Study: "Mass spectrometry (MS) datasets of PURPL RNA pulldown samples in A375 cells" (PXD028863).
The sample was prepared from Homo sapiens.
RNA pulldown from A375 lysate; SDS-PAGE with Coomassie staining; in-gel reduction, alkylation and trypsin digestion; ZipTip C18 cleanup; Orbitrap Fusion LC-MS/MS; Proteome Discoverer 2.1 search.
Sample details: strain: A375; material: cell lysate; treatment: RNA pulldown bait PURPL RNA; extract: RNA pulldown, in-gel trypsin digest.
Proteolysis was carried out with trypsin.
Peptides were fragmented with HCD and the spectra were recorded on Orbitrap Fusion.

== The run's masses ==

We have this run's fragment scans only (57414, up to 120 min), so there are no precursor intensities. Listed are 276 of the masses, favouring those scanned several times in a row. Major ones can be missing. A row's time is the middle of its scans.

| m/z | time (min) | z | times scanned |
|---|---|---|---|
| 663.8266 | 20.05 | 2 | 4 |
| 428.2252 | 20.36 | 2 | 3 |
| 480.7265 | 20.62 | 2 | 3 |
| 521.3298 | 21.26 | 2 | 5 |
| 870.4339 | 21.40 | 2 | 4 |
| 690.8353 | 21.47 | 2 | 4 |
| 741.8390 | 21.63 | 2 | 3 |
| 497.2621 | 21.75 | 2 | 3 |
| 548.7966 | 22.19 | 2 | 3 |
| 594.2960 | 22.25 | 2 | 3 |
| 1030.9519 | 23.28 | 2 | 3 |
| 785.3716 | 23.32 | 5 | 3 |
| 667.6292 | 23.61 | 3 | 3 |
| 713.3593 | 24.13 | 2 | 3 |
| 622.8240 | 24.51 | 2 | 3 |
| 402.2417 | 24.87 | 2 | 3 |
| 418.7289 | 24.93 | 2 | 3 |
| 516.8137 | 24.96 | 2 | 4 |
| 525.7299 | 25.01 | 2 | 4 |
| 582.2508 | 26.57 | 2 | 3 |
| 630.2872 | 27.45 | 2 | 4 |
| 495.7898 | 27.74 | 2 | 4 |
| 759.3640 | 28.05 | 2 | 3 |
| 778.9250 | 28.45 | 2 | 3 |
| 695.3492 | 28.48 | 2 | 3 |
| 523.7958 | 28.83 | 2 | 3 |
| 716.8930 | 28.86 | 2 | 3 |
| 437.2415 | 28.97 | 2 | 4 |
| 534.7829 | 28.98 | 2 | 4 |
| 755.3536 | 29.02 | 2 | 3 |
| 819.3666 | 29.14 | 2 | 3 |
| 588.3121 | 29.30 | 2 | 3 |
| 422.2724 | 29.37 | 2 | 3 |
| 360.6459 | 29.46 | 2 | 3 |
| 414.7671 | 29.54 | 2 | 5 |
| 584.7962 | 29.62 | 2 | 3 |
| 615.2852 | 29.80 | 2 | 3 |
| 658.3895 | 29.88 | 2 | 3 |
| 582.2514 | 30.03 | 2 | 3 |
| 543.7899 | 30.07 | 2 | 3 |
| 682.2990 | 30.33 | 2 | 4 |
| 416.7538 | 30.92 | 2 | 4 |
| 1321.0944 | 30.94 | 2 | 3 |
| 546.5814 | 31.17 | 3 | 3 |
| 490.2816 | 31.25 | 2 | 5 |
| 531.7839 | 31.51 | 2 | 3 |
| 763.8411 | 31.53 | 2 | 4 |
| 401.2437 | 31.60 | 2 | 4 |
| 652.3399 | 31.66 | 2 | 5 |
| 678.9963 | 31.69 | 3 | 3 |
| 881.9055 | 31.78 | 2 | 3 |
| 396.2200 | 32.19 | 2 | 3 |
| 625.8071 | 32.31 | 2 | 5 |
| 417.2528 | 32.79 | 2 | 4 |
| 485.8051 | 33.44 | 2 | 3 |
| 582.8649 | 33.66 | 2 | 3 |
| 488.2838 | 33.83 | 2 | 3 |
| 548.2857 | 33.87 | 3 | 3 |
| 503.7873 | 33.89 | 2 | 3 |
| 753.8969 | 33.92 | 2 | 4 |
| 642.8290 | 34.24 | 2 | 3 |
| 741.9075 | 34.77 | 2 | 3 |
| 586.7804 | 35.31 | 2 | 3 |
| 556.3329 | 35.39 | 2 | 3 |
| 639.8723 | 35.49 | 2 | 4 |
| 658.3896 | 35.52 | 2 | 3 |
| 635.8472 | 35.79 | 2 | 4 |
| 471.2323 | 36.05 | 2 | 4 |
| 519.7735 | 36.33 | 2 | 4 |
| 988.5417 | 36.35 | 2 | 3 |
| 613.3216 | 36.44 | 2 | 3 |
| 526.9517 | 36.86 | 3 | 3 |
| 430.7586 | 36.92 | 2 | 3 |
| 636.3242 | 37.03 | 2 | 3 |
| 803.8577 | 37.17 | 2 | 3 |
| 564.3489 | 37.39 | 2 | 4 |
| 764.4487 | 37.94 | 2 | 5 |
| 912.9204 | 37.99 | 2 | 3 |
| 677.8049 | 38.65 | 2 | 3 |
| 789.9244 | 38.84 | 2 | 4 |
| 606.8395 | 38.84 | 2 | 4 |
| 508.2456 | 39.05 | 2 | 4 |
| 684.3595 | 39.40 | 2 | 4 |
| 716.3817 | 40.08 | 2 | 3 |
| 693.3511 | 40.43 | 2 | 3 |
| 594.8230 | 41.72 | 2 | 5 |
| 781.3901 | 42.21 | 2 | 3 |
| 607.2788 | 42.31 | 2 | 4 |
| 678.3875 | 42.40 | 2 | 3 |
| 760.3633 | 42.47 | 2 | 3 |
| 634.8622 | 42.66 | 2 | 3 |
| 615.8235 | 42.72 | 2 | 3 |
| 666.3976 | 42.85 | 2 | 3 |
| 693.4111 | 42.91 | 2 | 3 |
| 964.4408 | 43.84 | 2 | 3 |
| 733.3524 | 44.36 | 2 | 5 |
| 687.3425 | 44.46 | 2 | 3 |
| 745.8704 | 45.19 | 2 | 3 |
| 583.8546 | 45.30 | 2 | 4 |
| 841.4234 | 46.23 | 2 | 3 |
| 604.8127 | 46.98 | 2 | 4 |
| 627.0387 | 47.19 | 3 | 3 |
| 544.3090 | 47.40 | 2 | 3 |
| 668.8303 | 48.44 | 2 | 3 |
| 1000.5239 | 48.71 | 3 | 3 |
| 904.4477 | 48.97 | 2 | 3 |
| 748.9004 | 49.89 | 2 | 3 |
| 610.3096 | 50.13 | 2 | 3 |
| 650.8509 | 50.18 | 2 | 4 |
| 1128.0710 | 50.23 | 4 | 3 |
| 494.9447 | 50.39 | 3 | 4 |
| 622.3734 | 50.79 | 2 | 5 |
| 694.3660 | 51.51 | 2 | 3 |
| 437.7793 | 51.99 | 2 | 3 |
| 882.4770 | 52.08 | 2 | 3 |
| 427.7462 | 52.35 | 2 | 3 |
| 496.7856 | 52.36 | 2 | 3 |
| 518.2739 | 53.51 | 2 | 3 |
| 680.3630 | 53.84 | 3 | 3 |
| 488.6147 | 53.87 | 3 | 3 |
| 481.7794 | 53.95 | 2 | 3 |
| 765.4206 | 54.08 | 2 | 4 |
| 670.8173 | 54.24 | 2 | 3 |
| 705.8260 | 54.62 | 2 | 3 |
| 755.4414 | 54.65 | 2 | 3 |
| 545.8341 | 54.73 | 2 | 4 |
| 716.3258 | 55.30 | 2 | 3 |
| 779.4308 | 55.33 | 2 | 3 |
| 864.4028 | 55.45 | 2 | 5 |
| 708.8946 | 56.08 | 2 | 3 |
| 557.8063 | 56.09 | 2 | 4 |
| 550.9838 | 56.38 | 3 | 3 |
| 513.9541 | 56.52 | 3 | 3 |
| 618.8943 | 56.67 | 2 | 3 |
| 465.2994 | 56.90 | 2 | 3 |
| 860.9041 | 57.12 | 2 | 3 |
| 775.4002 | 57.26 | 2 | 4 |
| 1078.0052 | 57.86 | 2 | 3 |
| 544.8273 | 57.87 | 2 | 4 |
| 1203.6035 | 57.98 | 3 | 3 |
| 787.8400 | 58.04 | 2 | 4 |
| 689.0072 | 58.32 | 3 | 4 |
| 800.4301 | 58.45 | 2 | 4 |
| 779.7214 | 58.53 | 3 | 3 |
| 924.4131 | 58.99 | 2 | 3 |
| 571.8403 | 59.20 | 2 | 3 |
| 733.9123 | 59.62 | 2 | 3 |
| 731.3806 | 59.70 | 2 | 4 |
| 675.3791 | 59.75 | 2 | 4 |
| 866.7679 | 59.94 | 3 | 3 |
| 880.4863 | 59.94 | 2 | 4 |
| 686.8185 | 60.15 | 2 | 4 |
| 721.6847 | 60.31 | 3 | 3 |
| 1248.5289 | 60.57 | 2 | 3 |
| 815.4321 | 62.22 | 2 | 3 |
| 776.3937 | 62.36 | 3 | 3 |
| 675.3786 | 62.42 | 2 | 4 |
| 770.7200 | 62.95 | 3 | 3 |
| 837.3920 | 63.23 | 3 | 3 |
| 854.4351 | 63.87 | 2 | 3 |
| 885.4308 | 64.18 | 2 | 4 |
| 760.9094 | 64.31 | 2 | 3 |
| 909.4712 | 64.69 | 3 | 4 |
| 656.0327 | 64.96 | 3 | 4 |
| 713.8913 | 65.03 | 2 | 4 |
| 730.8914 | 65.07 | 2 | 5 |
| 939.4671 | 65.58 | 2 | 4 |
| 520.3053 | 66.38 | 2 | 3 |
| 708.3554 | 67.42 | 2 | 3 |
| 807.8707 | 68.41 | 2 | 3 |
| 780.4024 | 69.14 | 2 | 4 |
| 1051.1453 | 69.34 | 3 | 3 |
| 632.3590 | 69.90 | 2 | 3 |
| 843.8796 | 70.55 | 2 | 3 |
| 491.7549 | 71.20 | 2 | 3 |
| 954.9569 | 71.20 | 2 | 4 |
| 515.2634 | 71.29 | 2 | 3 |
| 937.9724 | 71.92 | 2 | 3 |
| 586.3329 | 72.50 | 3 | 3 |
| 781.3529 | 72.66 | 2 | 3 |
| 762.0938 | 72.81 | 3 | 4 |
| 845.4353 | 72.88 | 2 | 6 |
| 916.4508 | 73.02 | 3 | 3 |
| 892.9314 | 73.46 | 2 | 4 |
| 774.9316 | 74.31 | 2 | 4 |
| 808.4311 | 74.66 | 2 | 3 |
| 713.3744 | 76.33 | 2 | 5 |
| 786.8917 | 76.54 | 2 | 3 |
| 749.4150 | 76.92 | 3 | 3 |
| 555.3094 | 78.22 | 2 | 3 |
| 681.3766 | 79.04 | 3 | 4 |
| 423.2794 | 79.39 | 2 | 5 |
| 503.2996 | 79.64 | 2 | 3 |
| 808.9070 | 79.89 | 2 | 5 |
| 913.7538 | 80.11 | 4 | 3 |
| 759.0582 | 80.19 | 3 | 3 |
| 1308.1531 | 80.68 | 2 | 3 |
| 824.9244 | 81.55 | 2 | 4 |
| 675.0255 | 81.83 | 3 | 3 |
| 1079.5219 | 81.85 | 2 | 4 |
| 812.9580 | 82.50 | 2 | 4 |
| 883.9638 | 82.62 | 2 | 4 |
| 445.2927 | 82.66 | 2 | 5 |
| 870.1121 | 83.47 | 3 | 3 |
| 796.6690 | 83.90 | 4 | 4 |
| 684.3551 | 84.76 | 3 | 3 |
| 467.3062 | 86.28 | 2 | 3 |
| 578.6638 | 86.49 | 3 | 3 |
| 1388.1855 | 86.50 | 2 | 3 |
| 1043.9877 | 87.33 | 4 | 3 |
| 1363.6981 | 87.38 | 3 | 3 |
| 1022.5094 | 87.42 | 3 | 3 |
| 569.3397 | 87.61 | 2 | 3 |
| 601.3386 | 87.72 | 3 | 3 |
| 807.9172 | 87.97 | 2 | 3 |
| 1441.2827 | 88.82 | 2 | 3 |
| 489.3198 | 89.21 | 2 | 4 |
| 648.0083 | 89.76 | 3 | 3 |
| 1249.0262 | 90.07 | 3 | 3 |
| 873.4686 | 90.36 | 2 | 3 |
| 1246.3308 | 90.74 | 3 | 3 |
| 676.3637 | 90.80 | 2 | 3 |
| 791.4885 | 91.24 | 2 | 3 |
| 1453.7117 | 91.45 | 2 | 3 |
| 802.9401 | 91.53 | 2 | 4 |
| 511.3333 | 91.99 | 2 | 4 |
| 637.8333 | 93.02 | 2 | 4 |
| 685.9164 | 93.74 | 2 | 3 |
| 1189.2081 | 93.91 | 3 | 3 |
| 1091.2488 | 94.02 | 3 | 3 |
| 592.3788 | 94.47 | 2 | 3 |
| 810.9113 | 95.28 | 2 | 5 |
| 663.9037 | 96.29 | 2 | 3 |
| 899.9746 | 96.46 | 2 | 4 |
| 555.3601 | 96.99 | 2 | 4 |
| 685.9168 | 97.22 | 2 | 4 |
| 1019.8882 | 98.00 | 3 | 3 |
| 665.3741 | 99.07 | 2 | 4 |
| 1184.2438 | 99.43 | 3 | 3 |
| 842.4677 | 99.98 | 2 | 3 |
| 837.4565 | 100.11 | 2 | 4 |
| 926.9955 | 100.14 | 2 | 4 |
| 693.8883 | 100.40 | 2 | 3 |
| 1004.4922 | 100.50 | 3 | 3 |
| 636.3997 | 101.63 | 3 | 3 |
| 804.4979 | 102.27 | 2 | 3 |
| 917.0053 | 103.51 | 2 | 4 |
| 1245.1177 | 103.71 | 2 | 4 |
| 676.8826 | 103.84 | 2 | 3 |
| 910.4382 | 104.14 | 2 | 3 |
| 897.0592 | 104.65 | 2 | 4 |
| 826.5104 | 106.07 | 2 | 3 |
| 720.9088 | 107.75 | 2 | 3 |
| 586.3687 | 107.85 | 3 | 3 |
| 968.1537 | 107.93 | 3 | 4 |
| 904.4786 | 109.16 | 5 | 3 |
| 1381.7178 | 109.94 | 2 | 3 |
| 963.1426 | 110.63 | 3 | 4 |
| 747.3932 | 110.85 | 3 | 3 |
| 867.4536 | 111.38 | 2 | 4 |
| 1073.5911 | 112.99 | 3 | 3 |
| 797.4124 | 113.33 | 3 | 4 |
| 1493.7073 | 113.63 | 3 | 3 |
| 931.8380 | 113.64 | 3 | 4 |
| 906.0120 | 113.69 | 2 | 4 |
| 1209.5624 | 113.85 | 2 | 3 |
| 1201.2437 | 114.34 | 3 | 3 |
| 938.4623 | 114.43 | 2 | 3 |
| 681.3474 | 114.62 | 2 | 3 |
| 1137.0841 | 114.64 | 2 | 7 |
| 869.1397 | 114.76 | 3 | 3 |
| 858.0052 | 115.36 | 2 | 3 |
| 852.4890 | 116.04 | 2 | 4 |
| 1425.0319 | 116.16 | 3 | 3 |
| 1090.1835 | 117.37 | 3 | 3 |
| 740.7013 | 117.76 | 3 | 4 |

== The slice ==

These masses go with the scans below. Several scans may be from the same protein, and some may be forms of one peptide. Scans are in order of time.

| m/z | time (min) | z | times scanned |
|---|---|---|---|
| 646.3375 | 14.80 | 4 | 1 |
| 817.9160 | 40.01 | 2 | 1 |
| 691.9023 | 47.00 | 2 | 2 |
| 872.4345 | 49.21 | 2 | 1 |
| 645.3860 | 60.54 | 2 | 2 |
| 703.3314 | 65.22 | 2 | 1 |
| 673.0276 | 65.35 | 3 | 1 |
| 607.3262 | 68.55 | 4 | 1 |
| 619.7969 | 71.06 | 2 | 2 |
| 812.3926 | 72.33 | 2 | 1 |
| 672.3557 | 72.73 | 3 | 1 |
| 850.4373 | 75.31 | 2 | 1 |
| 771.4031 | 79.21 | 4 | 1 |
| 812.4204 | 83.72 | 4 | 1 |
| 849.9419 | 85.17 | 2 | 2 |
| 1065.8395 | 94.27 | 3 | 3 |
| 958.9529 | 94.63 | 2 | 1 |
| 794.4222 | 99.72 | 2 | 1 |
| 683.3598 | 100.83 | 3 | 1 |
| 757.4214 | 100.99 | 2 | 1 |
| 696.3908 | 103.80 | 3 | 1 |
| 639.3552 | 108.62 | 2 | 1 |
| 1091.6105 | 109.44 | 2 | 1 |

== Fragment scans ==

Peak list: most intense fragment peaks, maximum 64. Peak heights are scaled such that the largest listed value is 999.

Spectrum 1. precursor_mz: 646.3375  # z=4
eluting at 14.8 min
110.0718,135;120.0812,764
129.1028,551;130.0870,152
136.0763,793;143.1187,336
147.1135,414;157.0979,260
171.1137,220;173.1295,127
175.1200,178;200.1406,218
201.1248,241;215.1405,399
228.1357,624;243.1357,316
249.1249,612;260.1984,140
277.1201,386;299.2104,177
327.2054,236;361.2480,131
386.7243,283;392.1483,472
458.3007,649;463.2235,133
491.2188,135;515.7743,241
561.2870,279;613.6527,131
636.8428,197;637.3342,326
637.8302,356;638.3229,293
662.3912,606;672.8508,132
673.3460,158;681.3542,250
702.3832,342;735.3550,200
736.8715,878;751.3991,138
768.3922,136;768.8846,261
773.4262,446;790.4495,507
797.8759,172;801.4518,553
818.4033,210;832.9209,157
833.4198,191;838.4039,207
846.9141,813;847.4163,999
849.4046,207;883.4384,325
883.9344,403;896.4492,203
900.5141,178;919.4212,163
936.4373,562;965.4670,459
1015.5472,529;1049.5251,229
Interpreted peaks:
147.1135,y(1)
260.1984,y(2)
361.2480,y(3)
458.3007,y(4)
662.3912,y(6)
790.4495,y(7)
157.0979,b(2)
228.1357,b(3)
327.2054,b(4)
736.8715,b(15)^2
818.4033,b(16)^2
846.9141,b(17)^2
896.4492,b(18)^2
130.0870,y(1)-NH3
773.4262,y(7)-NH3
386.7243,y(7)-H2O^2
838.4039,b(17)-NH3^2
129.1028,a(2)
200.1406,a(3)
299.2104,a(4)
143.1187,int AV-CO
171.1137,int AV
173.1295,int SL-CO
201.1248,int SL
215.1405,int TI
110.0718,H immonium
120.0812,F immonium
136.0763,Y immonium
847.4163,b(17)^2 13C
Peptide: VGAVDADKHHSLGGQYGVQGFPTIK as its M+1 isotope
Conf.: 0.85

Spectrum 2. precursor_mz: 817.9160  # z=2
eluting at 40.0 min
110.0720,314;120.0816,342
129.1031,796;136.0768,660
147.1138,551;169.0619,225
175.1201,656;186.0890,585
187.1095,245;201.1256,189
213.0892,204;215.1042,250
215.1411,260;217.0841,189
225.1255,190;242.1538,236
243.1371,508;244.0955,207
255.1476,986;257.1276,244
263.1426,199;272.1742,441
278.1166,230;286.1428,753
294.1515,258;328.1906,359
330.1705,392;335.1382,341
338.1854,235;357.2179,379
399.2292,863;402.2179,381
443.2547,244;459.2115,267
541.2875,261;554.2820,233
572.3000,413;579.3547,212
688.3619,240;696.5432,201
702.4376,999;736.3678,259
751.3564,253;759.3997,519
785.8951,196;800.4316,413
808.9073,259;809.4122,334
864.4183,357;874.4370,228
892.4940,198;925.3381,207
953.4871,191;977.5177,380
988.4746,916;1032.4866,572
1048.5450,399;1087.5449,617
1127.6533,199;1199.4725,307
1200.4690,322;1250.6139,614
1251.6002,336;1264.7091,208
Interpreted peaks:
175.1201,y(1)
541.2875,y(5)
688.3619,y(6)
759.3997,y(7)
874.4370,y(8)
988.4746,y(9)
1087.5449,y(10)
1250.6139,y(11)
286.1428,b(3)
808.9073,precursor-H2O^2
110.0720,H immonium
120.0816,F immonium
136.0768,Y immonium
809.4122,precursor-H2O^2 13C
Peptide: LGDVYVNDAFGTAHR
Conf.: 0.90

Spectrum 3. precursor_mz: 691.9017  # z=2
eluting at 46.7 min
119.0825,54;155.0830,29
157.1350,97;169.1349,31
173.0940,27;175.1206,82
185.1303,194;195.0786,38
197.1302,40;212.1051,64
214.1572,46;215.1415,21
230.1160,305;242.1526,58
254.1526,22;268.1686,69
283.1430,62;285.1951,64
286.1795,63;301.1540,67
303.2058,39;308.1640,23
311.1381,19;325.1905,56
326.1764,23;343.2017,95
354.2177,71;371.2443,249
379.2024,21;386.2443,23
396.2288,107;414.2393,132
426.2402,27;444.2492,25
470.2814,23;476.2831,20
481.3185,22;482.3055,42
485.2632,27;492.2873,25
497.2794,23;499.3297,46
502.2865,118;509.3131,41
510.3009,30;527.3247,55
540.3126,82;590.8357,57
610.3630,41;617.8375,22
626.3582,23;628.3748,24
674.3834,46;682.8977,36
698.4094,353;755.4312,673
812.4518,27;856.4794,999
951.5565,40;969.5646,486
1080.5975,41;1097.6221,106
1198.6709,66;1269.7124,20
Interpreted peaks:
175.1206,y(1)
371.2443,y(3)
502.2865,y(4)
698.4094,y(6)
755.4312,y(7)
856.4794,y(8)
969.5646,y(9)
1097.6221,y(10)
1198.6709,y(11)
1269.7124,y(12)
185.1303,b(2)
286.1795,b(3)
414.2393,b(4)
527.3247,b(5)
628.3748,b(6)
354.2177,y(3)-NH3
485.2632,y(4)-NH3
951.5565,y(9)-H2O
476.2831,y(9)-H2O^2
1080.5975,y(10)-NH3
540.3126,y(10)-H2O^2
590.8357,y(11)-H2O^2
626.3582,y(12)-H2O^2
268.1686,b(3)-H2O
396.2288,b(4)-H2O
509.3131,b(5)-H2O
510.3009,b(5)-NH3
610.3630,b(6)-H2O
157.1350,a(2)
386.2443,a(4)
499.3297,a(5)
682.8977,precursor-H2O^2
155.0830,int GP
169.1349,int PV-CO
173.0940,int AT
197.1302,int PV
212.1051,int TQ-H2O
214.1572,int QL-CO
215.1415,int LT
230.1160,int TQ
242.1526,int QL
254.1526,int GPV
283.1430,int ATQ-H2O
301.1540,int ATQ
325.1905,int TQL-H2O
343.2017,int TQL
444.2492,int TQLT
Peptide: LATQLTGPVMPVR
Conf.: 0.99

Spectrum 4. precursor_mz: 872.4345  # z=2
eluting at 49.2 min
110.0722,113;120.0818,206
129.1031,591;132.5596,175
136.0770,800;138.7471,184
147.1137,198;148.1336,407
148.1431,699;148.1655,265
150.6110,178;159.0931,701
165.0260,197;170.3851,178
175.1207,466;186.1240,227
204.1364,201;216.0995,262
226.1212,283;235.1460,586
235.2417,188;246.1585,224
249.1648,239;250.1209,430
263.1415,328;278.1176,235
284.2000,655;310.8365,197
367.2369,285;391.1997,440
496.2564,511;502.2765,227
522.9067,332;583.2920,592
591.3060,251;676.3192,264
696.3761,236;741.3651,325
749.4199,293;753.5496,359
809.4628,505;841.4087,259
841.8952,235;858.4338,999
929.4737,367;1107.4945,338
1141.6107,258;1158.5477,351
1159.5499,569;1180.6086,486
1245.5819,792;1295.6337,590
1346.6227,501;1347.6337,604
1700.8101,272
Interpreted peaks:
147.1137,y(1)
496.2564,y(4)
583.2920,y(5)
696.3761,y(6)
809.4628,y(7)
1180.6086,y(11)
1295.6337,y(12)
741.3651,y(13)^2
263.1415,b(2)
129.1031,y(1)-H2O
235.1460,a(2)
110.0722,H immonium
136.0770,Y immonium
159.0931,W immonium
Peptide: VYWDN(deam)GAQIISPHDK
Conf.: 0.80
Lower-ranked matches: VYWDNGAQ(deam)IISPHDK 0.10
The fragments leave the site open.

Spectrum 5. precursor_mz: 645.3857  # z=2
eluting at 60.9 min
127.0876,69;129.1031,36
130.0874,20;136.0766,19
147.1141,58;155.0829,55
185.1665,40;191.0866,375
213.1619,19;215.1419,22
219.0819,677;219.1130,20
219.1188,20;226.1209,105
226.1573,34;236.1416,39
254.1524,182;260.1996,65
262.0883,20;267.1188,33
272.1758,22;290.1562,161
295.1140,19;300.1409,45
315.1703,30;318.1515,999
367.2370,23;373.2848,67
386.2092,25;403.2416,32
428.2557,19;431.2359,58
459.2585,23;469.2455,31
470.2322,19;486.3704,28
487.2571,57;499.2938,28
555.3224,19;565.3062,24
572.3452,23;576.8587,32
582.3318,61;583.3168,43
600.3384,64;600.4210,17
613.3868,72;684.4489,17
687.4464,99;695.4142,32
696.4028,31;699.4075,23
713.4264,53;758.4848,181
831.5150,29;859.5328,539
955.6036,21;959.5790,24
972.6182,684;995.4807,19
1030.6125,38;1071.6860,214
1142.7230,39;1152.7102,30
Interpreted peaks:
147.1141,y(1)
260.1996,y(2)
972.6182,y(9)
1071.6860,y(10)
1142.7230,y(11)
219.0819,b(2)
318.1515,b(3)
129.1031,y(1)-H2O
130.0874,y(1)-NH3
155.0829,b(2)-CH4SO
254.1524,b(3)-CH4SO
300.1409,b(3)-H2O
191.0866,a(2)
290.1562,a(3)
613.3868,precursor-CH4SO^2
185.1665,int VL-CO
213.1619,int VL
Peptide: M(ox)AVTAELKAVLK
Conf.: 0.50
Lower-ranked matches: GPYILKPTSSVK 0.10
Probable second peptide in the scan: NM(ox)AQFSVLLPR [z=2] - b(2) 262.0883, y(2) 272.1758, y(6) 684.4489, y(7) 831.5150, y(8) 959.5790, y(9) 1030.6125

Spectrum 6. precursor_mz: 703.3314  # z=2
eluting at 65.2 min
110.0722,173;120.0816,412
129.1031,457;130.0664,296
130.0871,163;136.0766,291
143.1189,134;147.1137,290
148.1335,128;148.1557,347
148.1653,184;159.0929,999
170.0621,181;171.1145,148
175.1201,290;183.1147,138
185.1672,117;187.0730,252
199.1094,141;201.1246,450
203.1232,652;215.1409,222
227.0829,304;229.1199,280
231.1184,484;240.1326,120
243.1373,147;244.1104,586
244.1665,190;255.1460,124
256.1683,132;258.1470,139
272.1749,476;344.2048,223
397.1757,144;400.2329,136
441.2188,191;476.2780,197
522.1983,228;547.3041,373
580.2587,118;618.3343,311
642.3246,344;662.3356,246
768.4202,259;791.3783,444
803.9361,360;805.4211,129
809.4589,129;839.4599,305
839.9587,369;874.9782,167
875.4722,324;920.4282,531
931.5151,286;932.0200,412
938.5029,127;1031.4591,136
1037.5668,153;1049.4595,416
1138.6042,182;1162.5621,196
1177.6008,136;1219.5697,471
Interpreted peaks:
175.1201,y(1)
272.1749,y(2)
400.2329,y(3)
547.3041,y(4)
662.3356,y(5)
791.3783,y(6)
920.4282,y(7)
1049.4595,y(8)
1162.5621,y(9)
1219.5697,y(10)
244.1104,b(2)
255.1460,y(2)-NH3
1031.4591,y(8)-H2O
120.0816,F immonium
159.0929,W immonium
Peptide: WGLEEEDFQPR
Conf.: 0.99

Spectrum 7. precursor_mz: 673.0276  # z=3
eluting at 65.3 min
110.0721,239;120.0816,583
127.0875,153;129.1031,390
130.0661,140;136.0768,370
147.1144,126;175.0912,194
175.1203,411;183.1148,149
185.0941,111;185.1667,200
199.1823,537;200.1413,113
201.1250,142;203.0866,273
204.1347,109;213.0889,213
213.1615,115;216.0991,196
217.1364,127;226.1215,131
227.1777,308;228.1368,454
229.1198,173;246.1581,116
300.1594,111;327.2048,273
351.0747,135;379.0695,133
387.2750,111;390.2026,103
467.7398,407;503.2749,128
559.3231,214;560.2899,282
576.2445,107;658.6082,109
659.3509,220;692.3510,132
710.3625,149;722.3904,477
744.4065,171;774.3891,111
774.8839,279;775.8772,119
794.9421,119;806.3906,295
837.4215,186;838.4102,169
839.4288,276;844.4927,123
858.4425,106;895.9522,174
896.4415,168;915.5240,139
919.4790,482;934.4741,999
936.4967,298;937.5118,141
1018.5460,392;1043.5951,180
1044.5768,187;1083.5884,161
Interpreted peaks:
175.1203,y(1)
387.2750,y(3)
559.3231,y(5)
722.3904,y(6)
837.4215,y(7)
934.4741,y(8)
467.7398,y(8)^2
774.8839,y(14)^2
895.9522,y(16)^2
227.1777,b(2)
1083.5884,b(10)
199.1823,a(2)
185.0941,int PD-CO
185.1667,int VL-CO
200.1413,int IN-CO
213.0889,int PD
213.1615,int VL
228.1368,int IN
120.0816,F immonium
136.0768,Y immonium
Peptide: LINKPGPDTFPDYGDVLR
Conf.: 0.99

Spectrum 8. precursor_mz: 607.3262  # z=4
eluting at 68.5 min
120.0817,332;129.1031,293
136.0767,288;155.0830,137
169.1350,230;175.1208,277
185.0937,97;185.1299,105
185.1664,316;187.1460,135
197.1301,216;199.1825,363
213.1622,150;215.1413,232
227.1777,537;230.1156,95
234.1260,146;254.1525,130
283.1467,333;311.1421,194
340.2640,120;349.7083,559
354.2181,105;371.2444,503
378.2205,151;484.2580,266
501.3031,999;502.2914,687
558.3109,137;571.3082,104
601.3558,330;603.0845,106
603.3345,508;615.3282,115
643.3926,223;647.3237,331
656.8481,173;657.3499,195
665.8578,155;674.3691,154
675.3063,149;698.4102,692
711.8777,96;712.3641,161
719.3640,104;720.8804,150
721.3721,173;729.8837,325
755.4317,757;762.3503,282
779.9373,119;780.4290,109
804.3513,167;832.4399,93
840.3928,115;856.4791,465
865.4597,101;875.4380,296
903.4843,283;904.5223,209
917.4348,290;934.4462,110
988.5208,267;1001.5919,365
Interpreted peaks: nothing assigned
Peptide: unidentified

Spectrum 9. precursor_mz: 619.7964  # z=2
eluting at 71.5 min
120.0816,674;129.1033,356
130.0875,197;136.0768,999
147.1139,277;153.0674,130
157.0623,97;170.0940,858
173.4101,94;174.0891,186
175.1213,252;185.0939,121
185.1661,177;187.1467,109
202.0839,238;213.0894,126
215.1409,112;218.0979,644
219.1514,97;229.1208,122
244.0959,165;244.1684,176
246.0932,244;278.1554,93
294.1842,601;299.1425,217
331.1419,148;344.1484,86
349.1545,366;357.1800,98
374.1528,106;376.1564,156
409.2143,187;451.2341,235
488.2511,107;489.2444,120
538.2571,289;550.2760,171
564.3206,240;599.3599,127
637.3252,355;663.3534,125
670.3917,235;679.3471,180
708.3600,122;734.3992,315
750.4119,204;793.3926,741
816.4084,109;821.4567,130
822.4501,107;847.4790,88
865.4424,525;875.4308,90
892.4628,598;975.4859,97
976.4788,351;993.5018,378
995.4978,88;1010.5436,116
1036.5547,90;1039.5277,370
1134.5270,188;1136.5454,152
Interpreted peaks:
147.1139,y(1)
294.1842,y(2)
409.2143,y(3)
538.2571,y(4)
637.3252,y(5)
750.4119,y(6)
865.4424,y(7)
993.5018,y(8)
246.0932,b(2)
374.1528,b(3)
129.1033,y(1)-H2O
130.0875,y(1)-NH3
975.4859,y(8)-H2O
976.4788,y(8)-NH3
488.2511,y(8)-H2O^2
218.0979,a(2)
344.1484,int VED
357.1800,int QDL
120.0816,F immonium
Peptide: NMQDLVEDFK
Conf.: 0.99

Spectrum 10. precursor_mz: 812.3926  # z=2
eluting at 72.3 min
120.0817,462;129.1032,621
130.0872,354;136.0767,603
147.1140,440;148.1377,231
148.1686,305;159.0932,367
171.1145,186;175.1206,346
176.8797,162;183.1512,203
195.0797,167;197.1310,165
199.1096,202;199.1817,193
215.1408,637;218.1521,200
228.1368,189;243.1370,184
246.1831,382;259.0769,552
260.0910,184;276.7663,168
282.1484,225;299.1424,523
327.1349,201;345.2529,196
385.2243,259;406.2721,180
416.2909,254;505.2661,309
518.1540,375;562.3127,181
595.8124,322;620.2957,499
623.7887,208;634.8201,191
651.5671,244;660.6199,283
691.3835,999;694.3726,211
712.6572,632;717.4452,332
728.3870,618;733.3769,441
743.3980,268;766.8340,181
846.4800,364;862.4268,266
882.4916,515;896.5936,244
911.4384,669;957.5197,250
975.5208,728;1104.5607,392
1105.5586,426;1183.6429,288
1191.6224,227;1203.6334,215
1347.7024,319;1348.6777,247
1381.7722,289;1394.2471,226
Interpreted peaks:
147.1140,y(1)
246.1831,y(2)
345.2529,y(3)
416.2909,y(4)
717.4452,y(7)
846.4800,y(8)
975.5208,y(9)
1203.6334,y(11)
1347.7024,y(13)
129.1032,y(1)-H2O
130.0872,y(1)-NH3
957.5197,y(9)-H2O
259.0769,b(2)-H2O
518.1540,b(5)-H2O
260.0910,int SGD
Peptide: EM(ox)SGDLEEGMLAVVK
Conf.: 0.99

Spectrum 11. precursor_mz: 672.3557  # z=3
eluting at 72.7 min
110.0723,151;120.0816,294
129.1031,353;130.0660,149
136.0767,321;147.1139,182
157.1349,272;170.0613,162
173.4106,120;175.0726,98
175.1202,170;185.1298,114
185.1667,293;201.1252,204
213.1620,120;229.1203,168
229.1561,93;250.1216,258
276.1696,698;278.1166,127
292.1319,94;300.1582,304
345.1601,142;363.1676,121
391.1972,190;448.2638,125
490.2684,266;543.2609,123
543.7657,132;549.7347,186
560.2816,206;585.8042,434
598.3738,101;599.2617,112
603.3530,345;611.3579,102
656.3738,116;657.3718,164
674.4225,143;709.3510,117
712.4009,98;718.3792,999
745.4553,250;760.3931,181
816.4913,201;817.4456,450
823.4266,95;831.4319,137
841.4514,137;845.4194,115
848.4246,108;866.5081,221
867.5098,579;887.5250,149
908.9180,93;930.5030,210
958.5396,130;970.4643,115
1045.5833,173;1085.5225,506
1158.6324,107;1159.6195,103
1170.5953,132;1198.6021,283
Interpreted peaks:
175.1202,y(1)
276.1696,y(2)
391.1972,y(3)
490.2684,y(4)
603.3530,y(5)
718.3792,y(6)
817.4456,y(7)
611.3579,b(6)
712.4009,b(7)
841.4514,b(8)
1085.5225,b(10)
543.2609,b(10)^2
1198.6021,b(11)
823.4266,b(8)-H2O
543.7657,b(10)^2 13C
Peptide: KPGTNLTEEDLVDIVDTR
Conf.: 0.99

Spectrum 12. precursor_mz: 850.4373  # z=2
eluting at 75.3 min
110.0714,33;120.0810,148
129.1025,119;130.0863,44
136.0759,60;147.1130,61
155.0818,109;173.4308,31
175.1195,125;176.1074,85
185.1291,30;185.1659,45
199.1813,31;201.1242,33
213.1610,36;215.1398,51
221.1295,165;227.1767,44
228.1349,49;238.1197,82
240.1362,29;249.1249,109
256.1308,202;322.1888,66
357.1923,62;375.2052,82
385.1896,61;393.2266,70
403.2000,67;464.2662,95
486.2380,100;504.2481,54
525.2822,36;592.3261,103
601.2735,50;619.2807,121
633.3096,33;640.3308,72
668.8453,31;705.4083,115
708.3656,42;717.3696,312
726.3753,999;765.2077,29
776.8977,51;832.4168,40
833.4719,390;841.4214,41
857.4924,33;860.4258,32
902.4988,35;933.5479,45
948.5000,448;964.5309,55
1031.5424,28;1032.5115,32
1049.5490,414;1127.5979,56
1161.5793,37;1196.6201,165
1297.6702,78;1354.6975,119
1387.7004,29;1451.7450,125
Interpreted peaks:
175.1195,y(1)
322.1888,y(2)
393.2266,y(3)
464.2662,y(4)
592.3261,y(5)
705.4083,y(6)
833.4719,y(7)
948.5000,y(8)
1049.5490,y(9)
525.2822,y(9)^2
1196.6201,y(10)
1297.6702,y(11)
1354.6975,y(12)
1451.7450,y(13)
726.3753,y(13)^2
776.8977,y(14)^2
249.1249,b(2)
403.2000,b(4)
504.2481,b(5)
1031.5424,y(9)-H2O
1032.5115,y(9)-NH3
640.3308,y(11)-H2O^2
668.8453,y(12)-H2O^2
717.3696,y(13)-H2O^2
385.1896,b(4)-H2O
486.2380,b(5)-H2O
633.3096,b(6)-H2O
221.1295,a(2)
375.2052,a(4)
841.4214,precursor-H2O^2
155.0818,int PG
238.1197,int TPG-H2O
256.1308,int TPG
619.2807,int PGTFTN(deam)
120.0810,F immonium
Peptide: FTPGTFTN(deam)QIQAAFR
Conf.: 0.98

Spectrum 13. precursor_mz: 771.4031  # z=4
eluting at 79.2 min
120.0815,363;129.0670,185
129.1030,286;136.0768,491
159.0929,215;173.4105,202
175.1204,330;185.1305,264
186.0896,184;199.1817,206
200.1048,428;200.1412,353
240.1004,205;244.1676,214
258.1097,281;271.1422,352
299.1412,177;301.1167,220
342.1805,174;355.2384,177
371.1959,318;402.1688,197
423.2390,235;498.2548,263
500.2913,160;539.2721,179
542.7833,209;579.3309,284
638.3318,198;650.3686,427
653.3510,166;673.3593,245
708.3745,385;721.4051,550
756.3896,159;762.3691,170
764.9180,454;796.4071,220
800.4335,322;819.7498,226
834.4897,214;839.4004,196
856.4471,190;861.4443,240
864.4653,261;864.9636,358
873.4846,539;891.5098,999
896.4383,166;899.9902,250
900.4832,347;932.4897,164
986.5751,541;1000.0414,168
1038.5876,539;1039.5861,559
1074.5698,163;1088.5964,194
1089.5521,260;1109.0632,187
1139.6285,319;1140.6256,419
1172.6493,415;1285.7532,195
Interpreted peaks:
175.1204,y(1)
653.3510,y(6)
861.4443,y(8)
932.4897,y(9)
1074.5698,y(11)
708.3745,y(15)^2
764.9180,y(16)^2
800.4335,y(17)^2
864.4653,y(18)^2
899.9902,y(19)^2
129.0670,b(2)
200.1048,b(3)
271.1422,b(4)
896.4383,b(10)-H2O
342.1805,int AAAQ
864.9636,y(18)^2 13C
Peptide: GAAAQGQTQTVAAQAQALAAQAAAAAHAAQAHR as its M+1 isotope
Conf.: 0.30
Lower-ranked matches: GAAAQGQTQTVAAQ(deam)AQALAAQAAAAAHAAQAHR 0.20; GAAAQGQTQTVAAQAQ(deam)ALAAQAAAAAHAAQAHR 0.15; GAAAQGQTQ(deam)TVAAQAQALAAQAAAAAHAAQAHR 0.05

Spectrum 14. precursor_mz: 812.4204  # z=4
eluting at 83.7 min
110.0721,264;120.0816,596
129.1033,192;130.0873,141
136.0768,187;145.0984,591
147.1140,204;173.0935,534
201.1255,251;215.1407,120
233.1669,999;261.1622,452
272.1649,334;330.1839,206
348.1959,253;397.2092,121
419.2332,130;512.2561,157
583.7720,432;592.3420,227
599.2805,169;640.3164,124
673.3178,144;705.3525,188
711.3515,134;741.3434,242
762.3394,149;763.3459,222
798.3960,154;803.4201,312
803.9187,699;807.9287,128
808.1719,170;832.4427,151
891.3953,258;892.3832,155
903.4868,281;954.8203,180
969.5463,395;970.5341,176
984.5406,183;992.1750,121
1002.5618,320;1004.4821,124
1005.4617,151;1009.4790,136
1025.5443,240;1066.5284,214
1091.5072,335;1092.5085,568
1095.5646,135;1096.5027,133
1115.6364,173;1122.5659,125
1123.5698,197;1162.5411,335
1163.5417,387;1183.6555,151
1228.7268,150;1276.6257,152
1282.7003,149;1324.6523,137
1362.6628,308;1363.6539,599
Interpreted peaks:
147.1140,y(1)
832.4427,y(7)
903.4868,y(8)
1002.5618,y(9)
1115.6364,y(10)
1228.7268,y(11)
992.1750,y(26)^3
173.0935,b(2)
272.1649,b(3)
583.7720,b(10)^2
640.3164,b(11)^2
741.3434,b(13)^2
1009.4790,b(18)^2
673.3178,b(18)^3
1122.5659,b(20)^2
129.1033,y(1)-H2O
130.0873,y(1)-NH3
984.5406,y(9)-H2O
145.0984,a(2)
807.9287,precursor-NH3^4
110.0721,H immonium
136.0768,Y immonium
Peptide: TAVIDHHNYDISDLGQHTLIVADTENLLK as its M+1 isotope
Conf.: 0.70
Lower-ranked matches: TAVIDHHNYDISDLGQ(deam)HTLIVADTENLLK 0.20
The extra dalton could be deamidation or an isotope peak.

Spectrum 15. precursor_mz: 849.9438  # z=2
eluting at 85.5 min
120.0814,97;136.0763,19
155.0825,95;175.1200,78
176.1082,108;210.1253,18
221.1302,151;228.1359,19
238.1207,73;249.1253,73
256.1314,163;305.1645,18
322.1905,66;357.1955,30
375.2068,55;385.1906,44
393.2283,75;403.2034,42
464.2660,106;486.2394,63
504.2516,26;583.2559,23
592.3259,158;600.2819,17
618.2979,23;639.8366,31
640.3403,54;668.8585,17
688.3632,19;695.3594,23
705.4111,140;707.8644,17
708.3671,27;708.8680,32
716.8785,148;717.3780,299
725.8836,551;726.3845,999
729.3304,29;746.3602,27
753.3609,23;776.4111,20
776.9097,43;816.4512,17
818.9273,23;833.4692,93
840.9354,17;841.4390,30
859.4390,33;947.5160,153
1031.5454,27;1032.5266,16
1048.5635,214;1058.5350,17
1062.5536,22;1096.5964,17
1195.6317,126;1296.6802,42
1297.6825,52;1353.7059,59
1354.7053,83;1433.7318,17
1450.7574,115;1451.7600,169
Against scan 12, the neutral mass is about 0.99 Da lighter. The peaks in common include scan 12's b(5), y(1), y(2), y(3), y(4), y(5), y(6) and y(7). Shifted by that mass: that scan's y(8) to 947.5160, y(9) to 1048.5635, y(10) to 1195.6317, y(11) to 1296.6802, y(12) to 1353.7059.
Interpreted peaks:
175.1200,y(1)
322.1905,y(2)
393.2283,y(3)
464.2660,y(4)
592.3259,y(5)
705.4111,y(6)
833.4692,y(7)
947.5160,y(8)
1048.5635,y(9)
1195.6317,y(10)
1296.6802,y(11)
1353.7059,y(12)
1450.7574,y(13)
725.8836,y(13)^2
776.4111,y(14)^2
249.1253,b(2)
403.2034,b(4)
504.2516,b(5)
305.1645,y(2)-NH3
816.4512,y(7)-NH3
1031.5454,y(9)-NH3
639.8366,y(11)-H2O^2
1433.7318,y(13)-NH3
716.8785,y(13)-H2O^2
385.1906,b(4)-H2O
486.2394,b(5)-H2O
221.1302,a(2)
375.2068,a(4)
840.9354,precursor-H2O^2
155.0825,int PG
238.1207,int TPG-H2O
256.1314,int TPG
618.2979,int PGTFTN
120.0814,F immonium
841.4390,precursor-H2O^2 13C
1297.6825,y(11) 13C
1354.7053,y(12) 13C
1451.7600,y(13) 13C
Peptide: FTPGTFTNQIQAAFR
Conf.: 0.99

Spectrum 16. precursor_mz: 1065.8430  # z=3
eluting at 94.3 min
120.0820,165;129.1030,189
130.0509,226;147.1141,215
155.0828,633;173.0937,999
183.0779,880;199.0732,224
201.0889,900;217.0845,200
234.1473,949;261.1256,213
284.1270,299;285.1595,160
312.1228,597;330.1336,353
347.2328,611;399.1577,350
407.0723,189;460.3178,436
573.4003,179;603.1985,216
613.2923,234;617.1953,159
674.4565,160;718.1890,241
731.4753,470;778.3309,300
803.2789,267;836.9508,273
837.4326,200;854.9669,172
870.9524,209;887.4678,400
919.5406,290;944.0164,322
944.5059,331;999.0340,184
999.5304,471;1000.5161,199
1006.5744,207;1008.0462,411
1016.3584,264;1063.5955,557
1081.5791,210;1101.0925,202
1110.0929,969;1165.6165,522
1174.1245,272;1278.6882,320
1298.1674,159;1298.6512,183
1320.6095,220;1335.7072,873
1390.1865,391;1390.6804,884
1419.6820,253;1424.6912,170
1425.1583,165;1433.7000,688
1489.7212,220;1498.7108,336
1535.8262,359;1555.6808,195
Interpreted peaks:
147.1141,y(1)
234.1473,y(2)
1489.7212,y(30)^2
217.0845,b(2)
129.1030,y(1)-H2O
173.0937,y(4)-NH3^2
199.0732,b(2)-H2O
Peptide: DTPGHGSGWAETPRTDRGGDSIGETPTPGASK as its M+1 isotope
Conf.: 0.55

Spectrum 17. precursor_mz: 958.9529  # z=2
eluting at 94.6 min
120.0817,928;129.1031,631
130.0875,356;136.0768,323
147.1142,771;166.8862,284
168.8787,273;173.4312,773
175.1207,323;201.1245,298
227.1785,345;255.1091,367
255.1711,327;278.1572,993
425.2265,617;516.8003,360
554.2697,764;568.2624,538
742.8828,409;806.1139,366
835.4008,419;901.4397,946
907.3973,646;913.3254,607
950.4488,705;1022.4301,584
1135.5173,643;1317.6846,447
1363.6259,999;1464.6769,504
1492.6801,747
Interpreted peaks:
147.1142,y(1)
278.1572,y(2)
425.2265,y(3)
554.2697,y(4)
901.4397,y(14)^2
907.3973,b(7)
1022.4301,b(8)
1135.5173,b(9)
568.2624,b(9)^2
1363.6259,b(11)
1492.6801,b(12)
129.1031,y(1)-H2O
130.0875,y(1)-NH3
255.1091,b(2)-NH3
1464.6769,a(12)
950.4488,precursor-NH3^2
227.1785,int LI
120.0817,F immonium
136.0768,Y immonium
Peptide: DRTQQYDDLIDEFMK
Conf.: 0.99

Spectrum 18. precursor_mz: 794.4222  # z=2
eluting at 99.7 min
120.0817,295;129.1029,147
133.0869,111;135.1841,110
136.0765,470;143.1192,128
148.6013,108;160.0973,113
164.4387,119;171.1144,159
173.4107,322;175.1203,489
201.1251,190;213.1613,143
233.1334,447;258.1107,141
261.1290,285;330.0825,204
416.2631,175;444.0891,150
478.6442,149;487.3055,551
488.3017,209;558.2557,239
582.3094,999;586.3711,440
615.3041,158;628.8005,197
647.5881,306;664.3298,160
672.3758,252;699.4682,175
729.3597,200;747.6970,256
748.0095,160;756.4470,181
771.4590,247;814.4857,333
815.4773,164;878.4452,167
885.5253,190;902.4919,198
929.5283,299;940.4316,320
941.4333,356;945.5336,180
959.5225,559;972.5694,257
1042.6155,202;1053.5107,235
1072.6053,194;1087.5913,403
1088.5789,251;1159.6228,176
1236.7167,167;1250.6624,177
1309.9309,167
Interpreted peaks:
175.1203,y(1)
672.3758,y(6)
771.4590,y(7)
902.4919,y(8)
959.5225,y(9)
1072.6053,y(10)
1159.6228,y(11)
171.1144,b(2)
143.1192,a(2)
Peptide: GLEESLGMVAQALNR
Conf.: 0.99

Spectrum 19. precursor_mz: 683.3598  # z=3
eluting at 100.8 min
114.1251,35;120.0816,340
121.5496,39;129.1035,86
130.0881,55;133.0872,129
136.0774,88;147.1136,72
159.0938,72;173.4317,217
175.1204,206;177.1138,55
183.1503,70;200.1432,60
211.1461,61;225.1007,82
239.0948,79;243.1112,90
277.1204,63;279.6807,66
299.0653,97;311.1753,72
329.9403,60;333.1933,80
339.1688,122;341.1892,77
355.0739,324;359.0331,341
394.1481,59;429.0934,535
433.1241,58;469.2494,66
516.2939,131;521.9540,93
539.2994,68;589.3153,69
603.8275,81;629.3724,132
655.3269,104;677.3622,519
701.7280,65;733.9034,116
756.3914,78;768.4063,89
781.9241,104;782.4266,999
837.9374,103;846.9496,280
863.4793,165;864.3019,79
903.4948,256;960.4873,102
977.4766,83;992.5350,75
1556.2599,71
Interpreted peaks:
175.1204,y(1)
279.6807,y(4)^2
539.2994,y(8)^2
603.8275,y(9)^2
677.3622,y(10)^2
733.9034,y(11)^2
782.4266,y(12)^2
846.9496,y(13)^2
903.4948,y(14)^2
243.1112,b(2)
837.9374,y(13)-H2O^2
225.1007,b(2)-H2O
339.1688,b(3)-NH3
183.1503,int PL-CO
211.1461,int PL
277.1204,int FE
120.0816,F immonium
136.0774,Y immonium
Peptide: QNLEPLFEQYIN(deam)NLRR
Conf.: 0.70
Lower-ranked matches: QNLEPLFEQ(deam)YINNLRR 0.15; QNLEPLFEQYINN(deam)LRR 0.05
The fragments leave the site open.

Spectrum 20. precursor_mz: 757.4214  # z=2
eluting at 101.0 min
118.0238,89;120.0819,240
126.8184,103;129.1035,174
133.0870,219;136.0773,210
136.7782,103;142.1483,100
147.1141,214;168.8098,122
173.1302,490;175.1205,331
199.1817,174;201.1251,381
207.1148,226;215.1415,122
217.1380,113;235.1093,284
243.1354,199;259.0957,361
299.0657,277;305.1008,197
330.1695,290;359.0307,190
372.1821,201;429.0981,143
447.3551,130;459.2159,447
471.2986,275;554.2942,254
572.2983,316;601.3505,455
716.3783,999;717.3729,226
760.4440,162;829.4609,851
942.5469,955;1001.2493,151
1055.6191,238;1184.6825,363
Interpreted peaks:
175.1205,y(1)
601.3505,y(5)
716.3783,y(6)
829.4609,y(7)
942.5469,y(8)
1055.6191,y(9)
1184.6825,y(10)
201.1251,b(2)
330.1695,b(3)
459.2159,b(4)
572.2983,b(5)
554.2942,b(5)-H2O
173.1302,a(2)
215.1415,int LE-CO
243.1354,int LE
259.0957,int EE
372.1821,int LEE
Peptide: SLEELLLDANQLR
Conf.: 0.99

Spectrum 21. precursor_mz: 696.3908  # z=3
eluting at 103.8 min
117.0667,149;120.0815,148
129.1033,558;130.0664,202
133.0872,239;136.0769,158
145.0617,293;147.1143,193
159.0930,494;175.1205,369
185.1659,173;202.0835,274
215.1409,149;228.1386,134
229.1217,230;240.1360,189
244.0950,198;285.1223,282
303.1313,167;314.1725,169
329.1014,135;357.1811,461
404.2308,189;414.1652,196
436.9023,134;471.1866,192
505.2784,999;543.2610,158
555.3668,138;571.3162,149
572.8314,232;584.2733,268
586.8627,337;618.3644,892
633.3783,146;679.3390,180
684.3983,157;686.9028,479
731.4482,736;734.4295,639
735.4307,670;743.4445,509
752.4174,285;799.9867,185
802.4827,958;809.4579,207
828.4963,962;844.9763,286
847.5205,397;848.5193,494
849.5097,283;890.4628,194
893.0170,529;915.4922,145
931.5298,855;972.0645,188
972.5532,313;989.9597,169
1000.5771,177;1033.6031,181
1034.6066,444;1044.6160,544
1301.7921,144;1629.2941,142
Interpreted peaks:
175.1205,y(1)
404.2308,y(3)
505.2784,y(4)
618.3644,y(5)
731.4482,y(6)
802.4827,y(7)
931.5298,y(8)
1044.6160,y(9)
586.8627,y(10)^2
686.9028,y(12)^2
743.4445,y(13)^2
799.9867,y(14)^2
828.4963,y(15)^2
893.0170,y(16)^2
972.0645,y(18)^2
1000.5771,y(19)^2
145.0617,b(2)
202.0835,b(3)
303.1313,b(4)
734.4295,y(13)-H2O^2
285.1223,b(4)-H2O
414.1652,b(5)-H2O
471.1866,b(6)-H2O
584.2733,b(7)-H2O
117.0667,a(2)
215.1409,int IT
314.1725,int LAE
Peptide: SGGTEGLLAEKLEALITQTR
Conf.: 0.99
Probable second peptide in the scan: LDQWLTTMLLR [z=2] - b(2) 229.1217, b(3) 357.1811, b(4) 543.2610, y(5) 633.3783, y(7) 847.5205, y(8) 1033.6031

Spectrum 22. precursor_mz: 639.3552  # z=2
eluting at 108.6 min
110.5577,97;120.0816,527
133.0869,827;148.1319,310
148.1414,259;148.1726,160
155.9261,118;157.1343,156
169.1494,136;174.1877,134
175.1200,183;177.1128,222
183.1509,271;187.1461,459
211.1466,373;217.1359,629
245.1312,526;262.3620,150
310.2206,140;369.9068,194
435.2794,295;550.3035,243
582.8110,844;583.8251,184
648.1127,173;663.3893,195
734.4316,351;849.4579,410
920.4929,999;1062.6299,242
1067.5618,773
Interpreted peaks:
175.1200,y(1)
435.2794,y(3)
550.3035,y(4)
663.3893,y(5)
734.4316,y(6)
849.4579,y(7)
920.4929,y(8)
1067.5618,y(9)
582.8110,y(10)^2
211.1466,b(2)
183.1509,a(2)
217.1359,int PF-CO
245.1312,int PF
120.0816,F immonium
Peptide: IPFADALDLFR
Conf.: 0.99

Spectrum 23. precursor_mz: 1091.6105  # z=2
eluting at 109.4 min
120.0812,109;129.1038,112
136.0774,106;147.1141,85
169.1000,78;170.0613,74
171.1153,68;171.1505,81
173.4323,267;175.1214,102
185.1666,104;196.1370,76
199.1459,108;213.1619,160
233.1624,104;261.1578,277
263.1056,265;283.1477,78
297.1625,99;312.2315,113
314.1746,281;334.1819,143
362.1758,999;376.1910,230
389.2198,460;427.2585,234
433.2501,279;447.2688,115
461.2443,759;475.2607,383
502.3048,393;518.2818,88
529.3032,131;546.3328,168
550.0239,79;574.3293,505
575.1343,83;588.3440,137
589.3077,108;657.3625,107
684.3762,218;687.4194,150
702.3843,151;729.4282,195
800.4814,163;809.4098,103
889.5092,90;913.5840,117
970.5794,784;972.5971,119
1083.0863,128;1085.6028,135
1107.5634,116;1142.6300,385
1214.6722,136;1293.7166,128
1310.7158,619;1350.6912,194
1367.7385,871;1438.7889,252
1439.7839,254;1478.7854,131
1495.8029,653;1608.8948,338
Interpreted peaks:
175.1214,y(1)
261.1578,b(2)
475.2607,b(4)
588.3440,b(5)
233.1624,a(2)
120.0812,F immonium
136.0774,Y immonium
Peptide: FIVDLTVQEKEKYLNVSR as its M+1 isotope
Conf.: 0.40

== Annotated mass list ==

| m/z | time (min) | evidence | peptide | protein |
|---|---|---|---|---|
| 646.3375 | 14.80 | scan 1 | VGAVDADKHHSLGGQYGVQGFPTIK as its M+1 isotope | PDIA6 |
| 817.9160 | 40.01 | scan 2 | LGDVYVNDAFGTAHR | PGK1 (or a close relative) |
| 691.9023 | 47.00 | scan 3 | LATQLTGPVMPVR | RPL13 |
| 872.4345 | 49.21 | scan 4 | VYWDN(deam)GAQIISPHDK (site uncertain) | PGM2 |
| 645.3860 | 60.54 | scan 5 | M(ox)AVTAELKAVLK (only a guess) | - |
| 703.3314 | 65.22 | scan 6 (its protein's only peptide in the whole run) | WGLEEEDFQPR | P3H4 (rests on one peptide) |
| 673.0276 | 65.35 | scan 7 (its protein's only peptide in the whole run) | LINKPGPDTFPDYGDVLR | DAXX (rests on one peptide) |
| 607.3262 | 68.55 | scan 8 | unknown | - |
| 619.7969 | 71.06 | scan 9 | NMQDLVEDFK | KRT5 (or a close relative), a contaminant |
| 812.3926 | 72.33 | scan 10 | EM(ox)SGDLEEGMLAVVK | ANXA11 |
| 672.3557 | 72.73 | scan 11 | KPGTNLTEEDLVDIVDTR | C5orf22 |
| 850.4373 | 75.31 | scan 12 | FTPGTFTN(deam)QIQAAFR | RPSA |
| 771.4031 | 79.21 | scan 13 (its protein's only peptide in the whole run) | GAAAQGQTQTVAAQAQALAAQAAAAAHAAQAHR as its M+1 isotope (only a guess) | PI4K2A, if the peptide is right (rests on one peptide) |
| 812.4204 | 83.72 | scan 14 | TAVIDHHNYDISDLGQHTLIVADTENLLK as its M+1 isotope (uncertain) | DDOST |
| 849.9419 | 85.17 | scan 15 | FTPGTFTNQIQAAFR | RPSA |
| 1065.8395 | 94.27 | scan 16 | DTPGHGSGWAETPRTDRGGDSIGETPTPGASK as its M+1 isotope (uncertain) | SF3B1, if the peptide is right |
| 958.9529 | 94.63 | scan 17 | DRTQQYDDLIDEFMK | ME2 |
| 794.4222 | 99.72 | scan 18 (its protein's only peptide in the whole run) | GLEESLGMVAQALNR | OVCA2 (rests on one peptide) |
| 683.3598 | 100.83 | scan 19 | QNLEPLFEQYIN(deam)NLRR (site uncertain) | KRT5 (or a close relative), a contaminant |
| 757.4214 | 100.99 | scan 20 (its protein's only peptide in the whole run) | SLEELLLDANQLR | SCRIB (or a close relative) (rests on one peptide) |
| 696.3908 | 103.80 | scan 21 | SGGTEGLLAEKLEALITQTR | SRP68 |
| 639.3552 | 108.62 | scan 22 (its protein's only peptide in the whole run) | IPFADALDLFR | PRIM2 (rests on one peptide) |
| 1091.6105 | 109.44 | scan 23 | FIVDLTVQEKEKYLNVSR as its M+1 isotope (only a guess) | EEF1E1, if the peptide is right |

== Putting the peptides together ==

- Scans 9 and 19: 2 peptides of Keratin, type II cytoskeletal 5 (KRT5, P13647), a common contaminant. These scans cover residues 213-228 and 246-255 of its 590 residues. 1 of the peptides could also come from a close relative.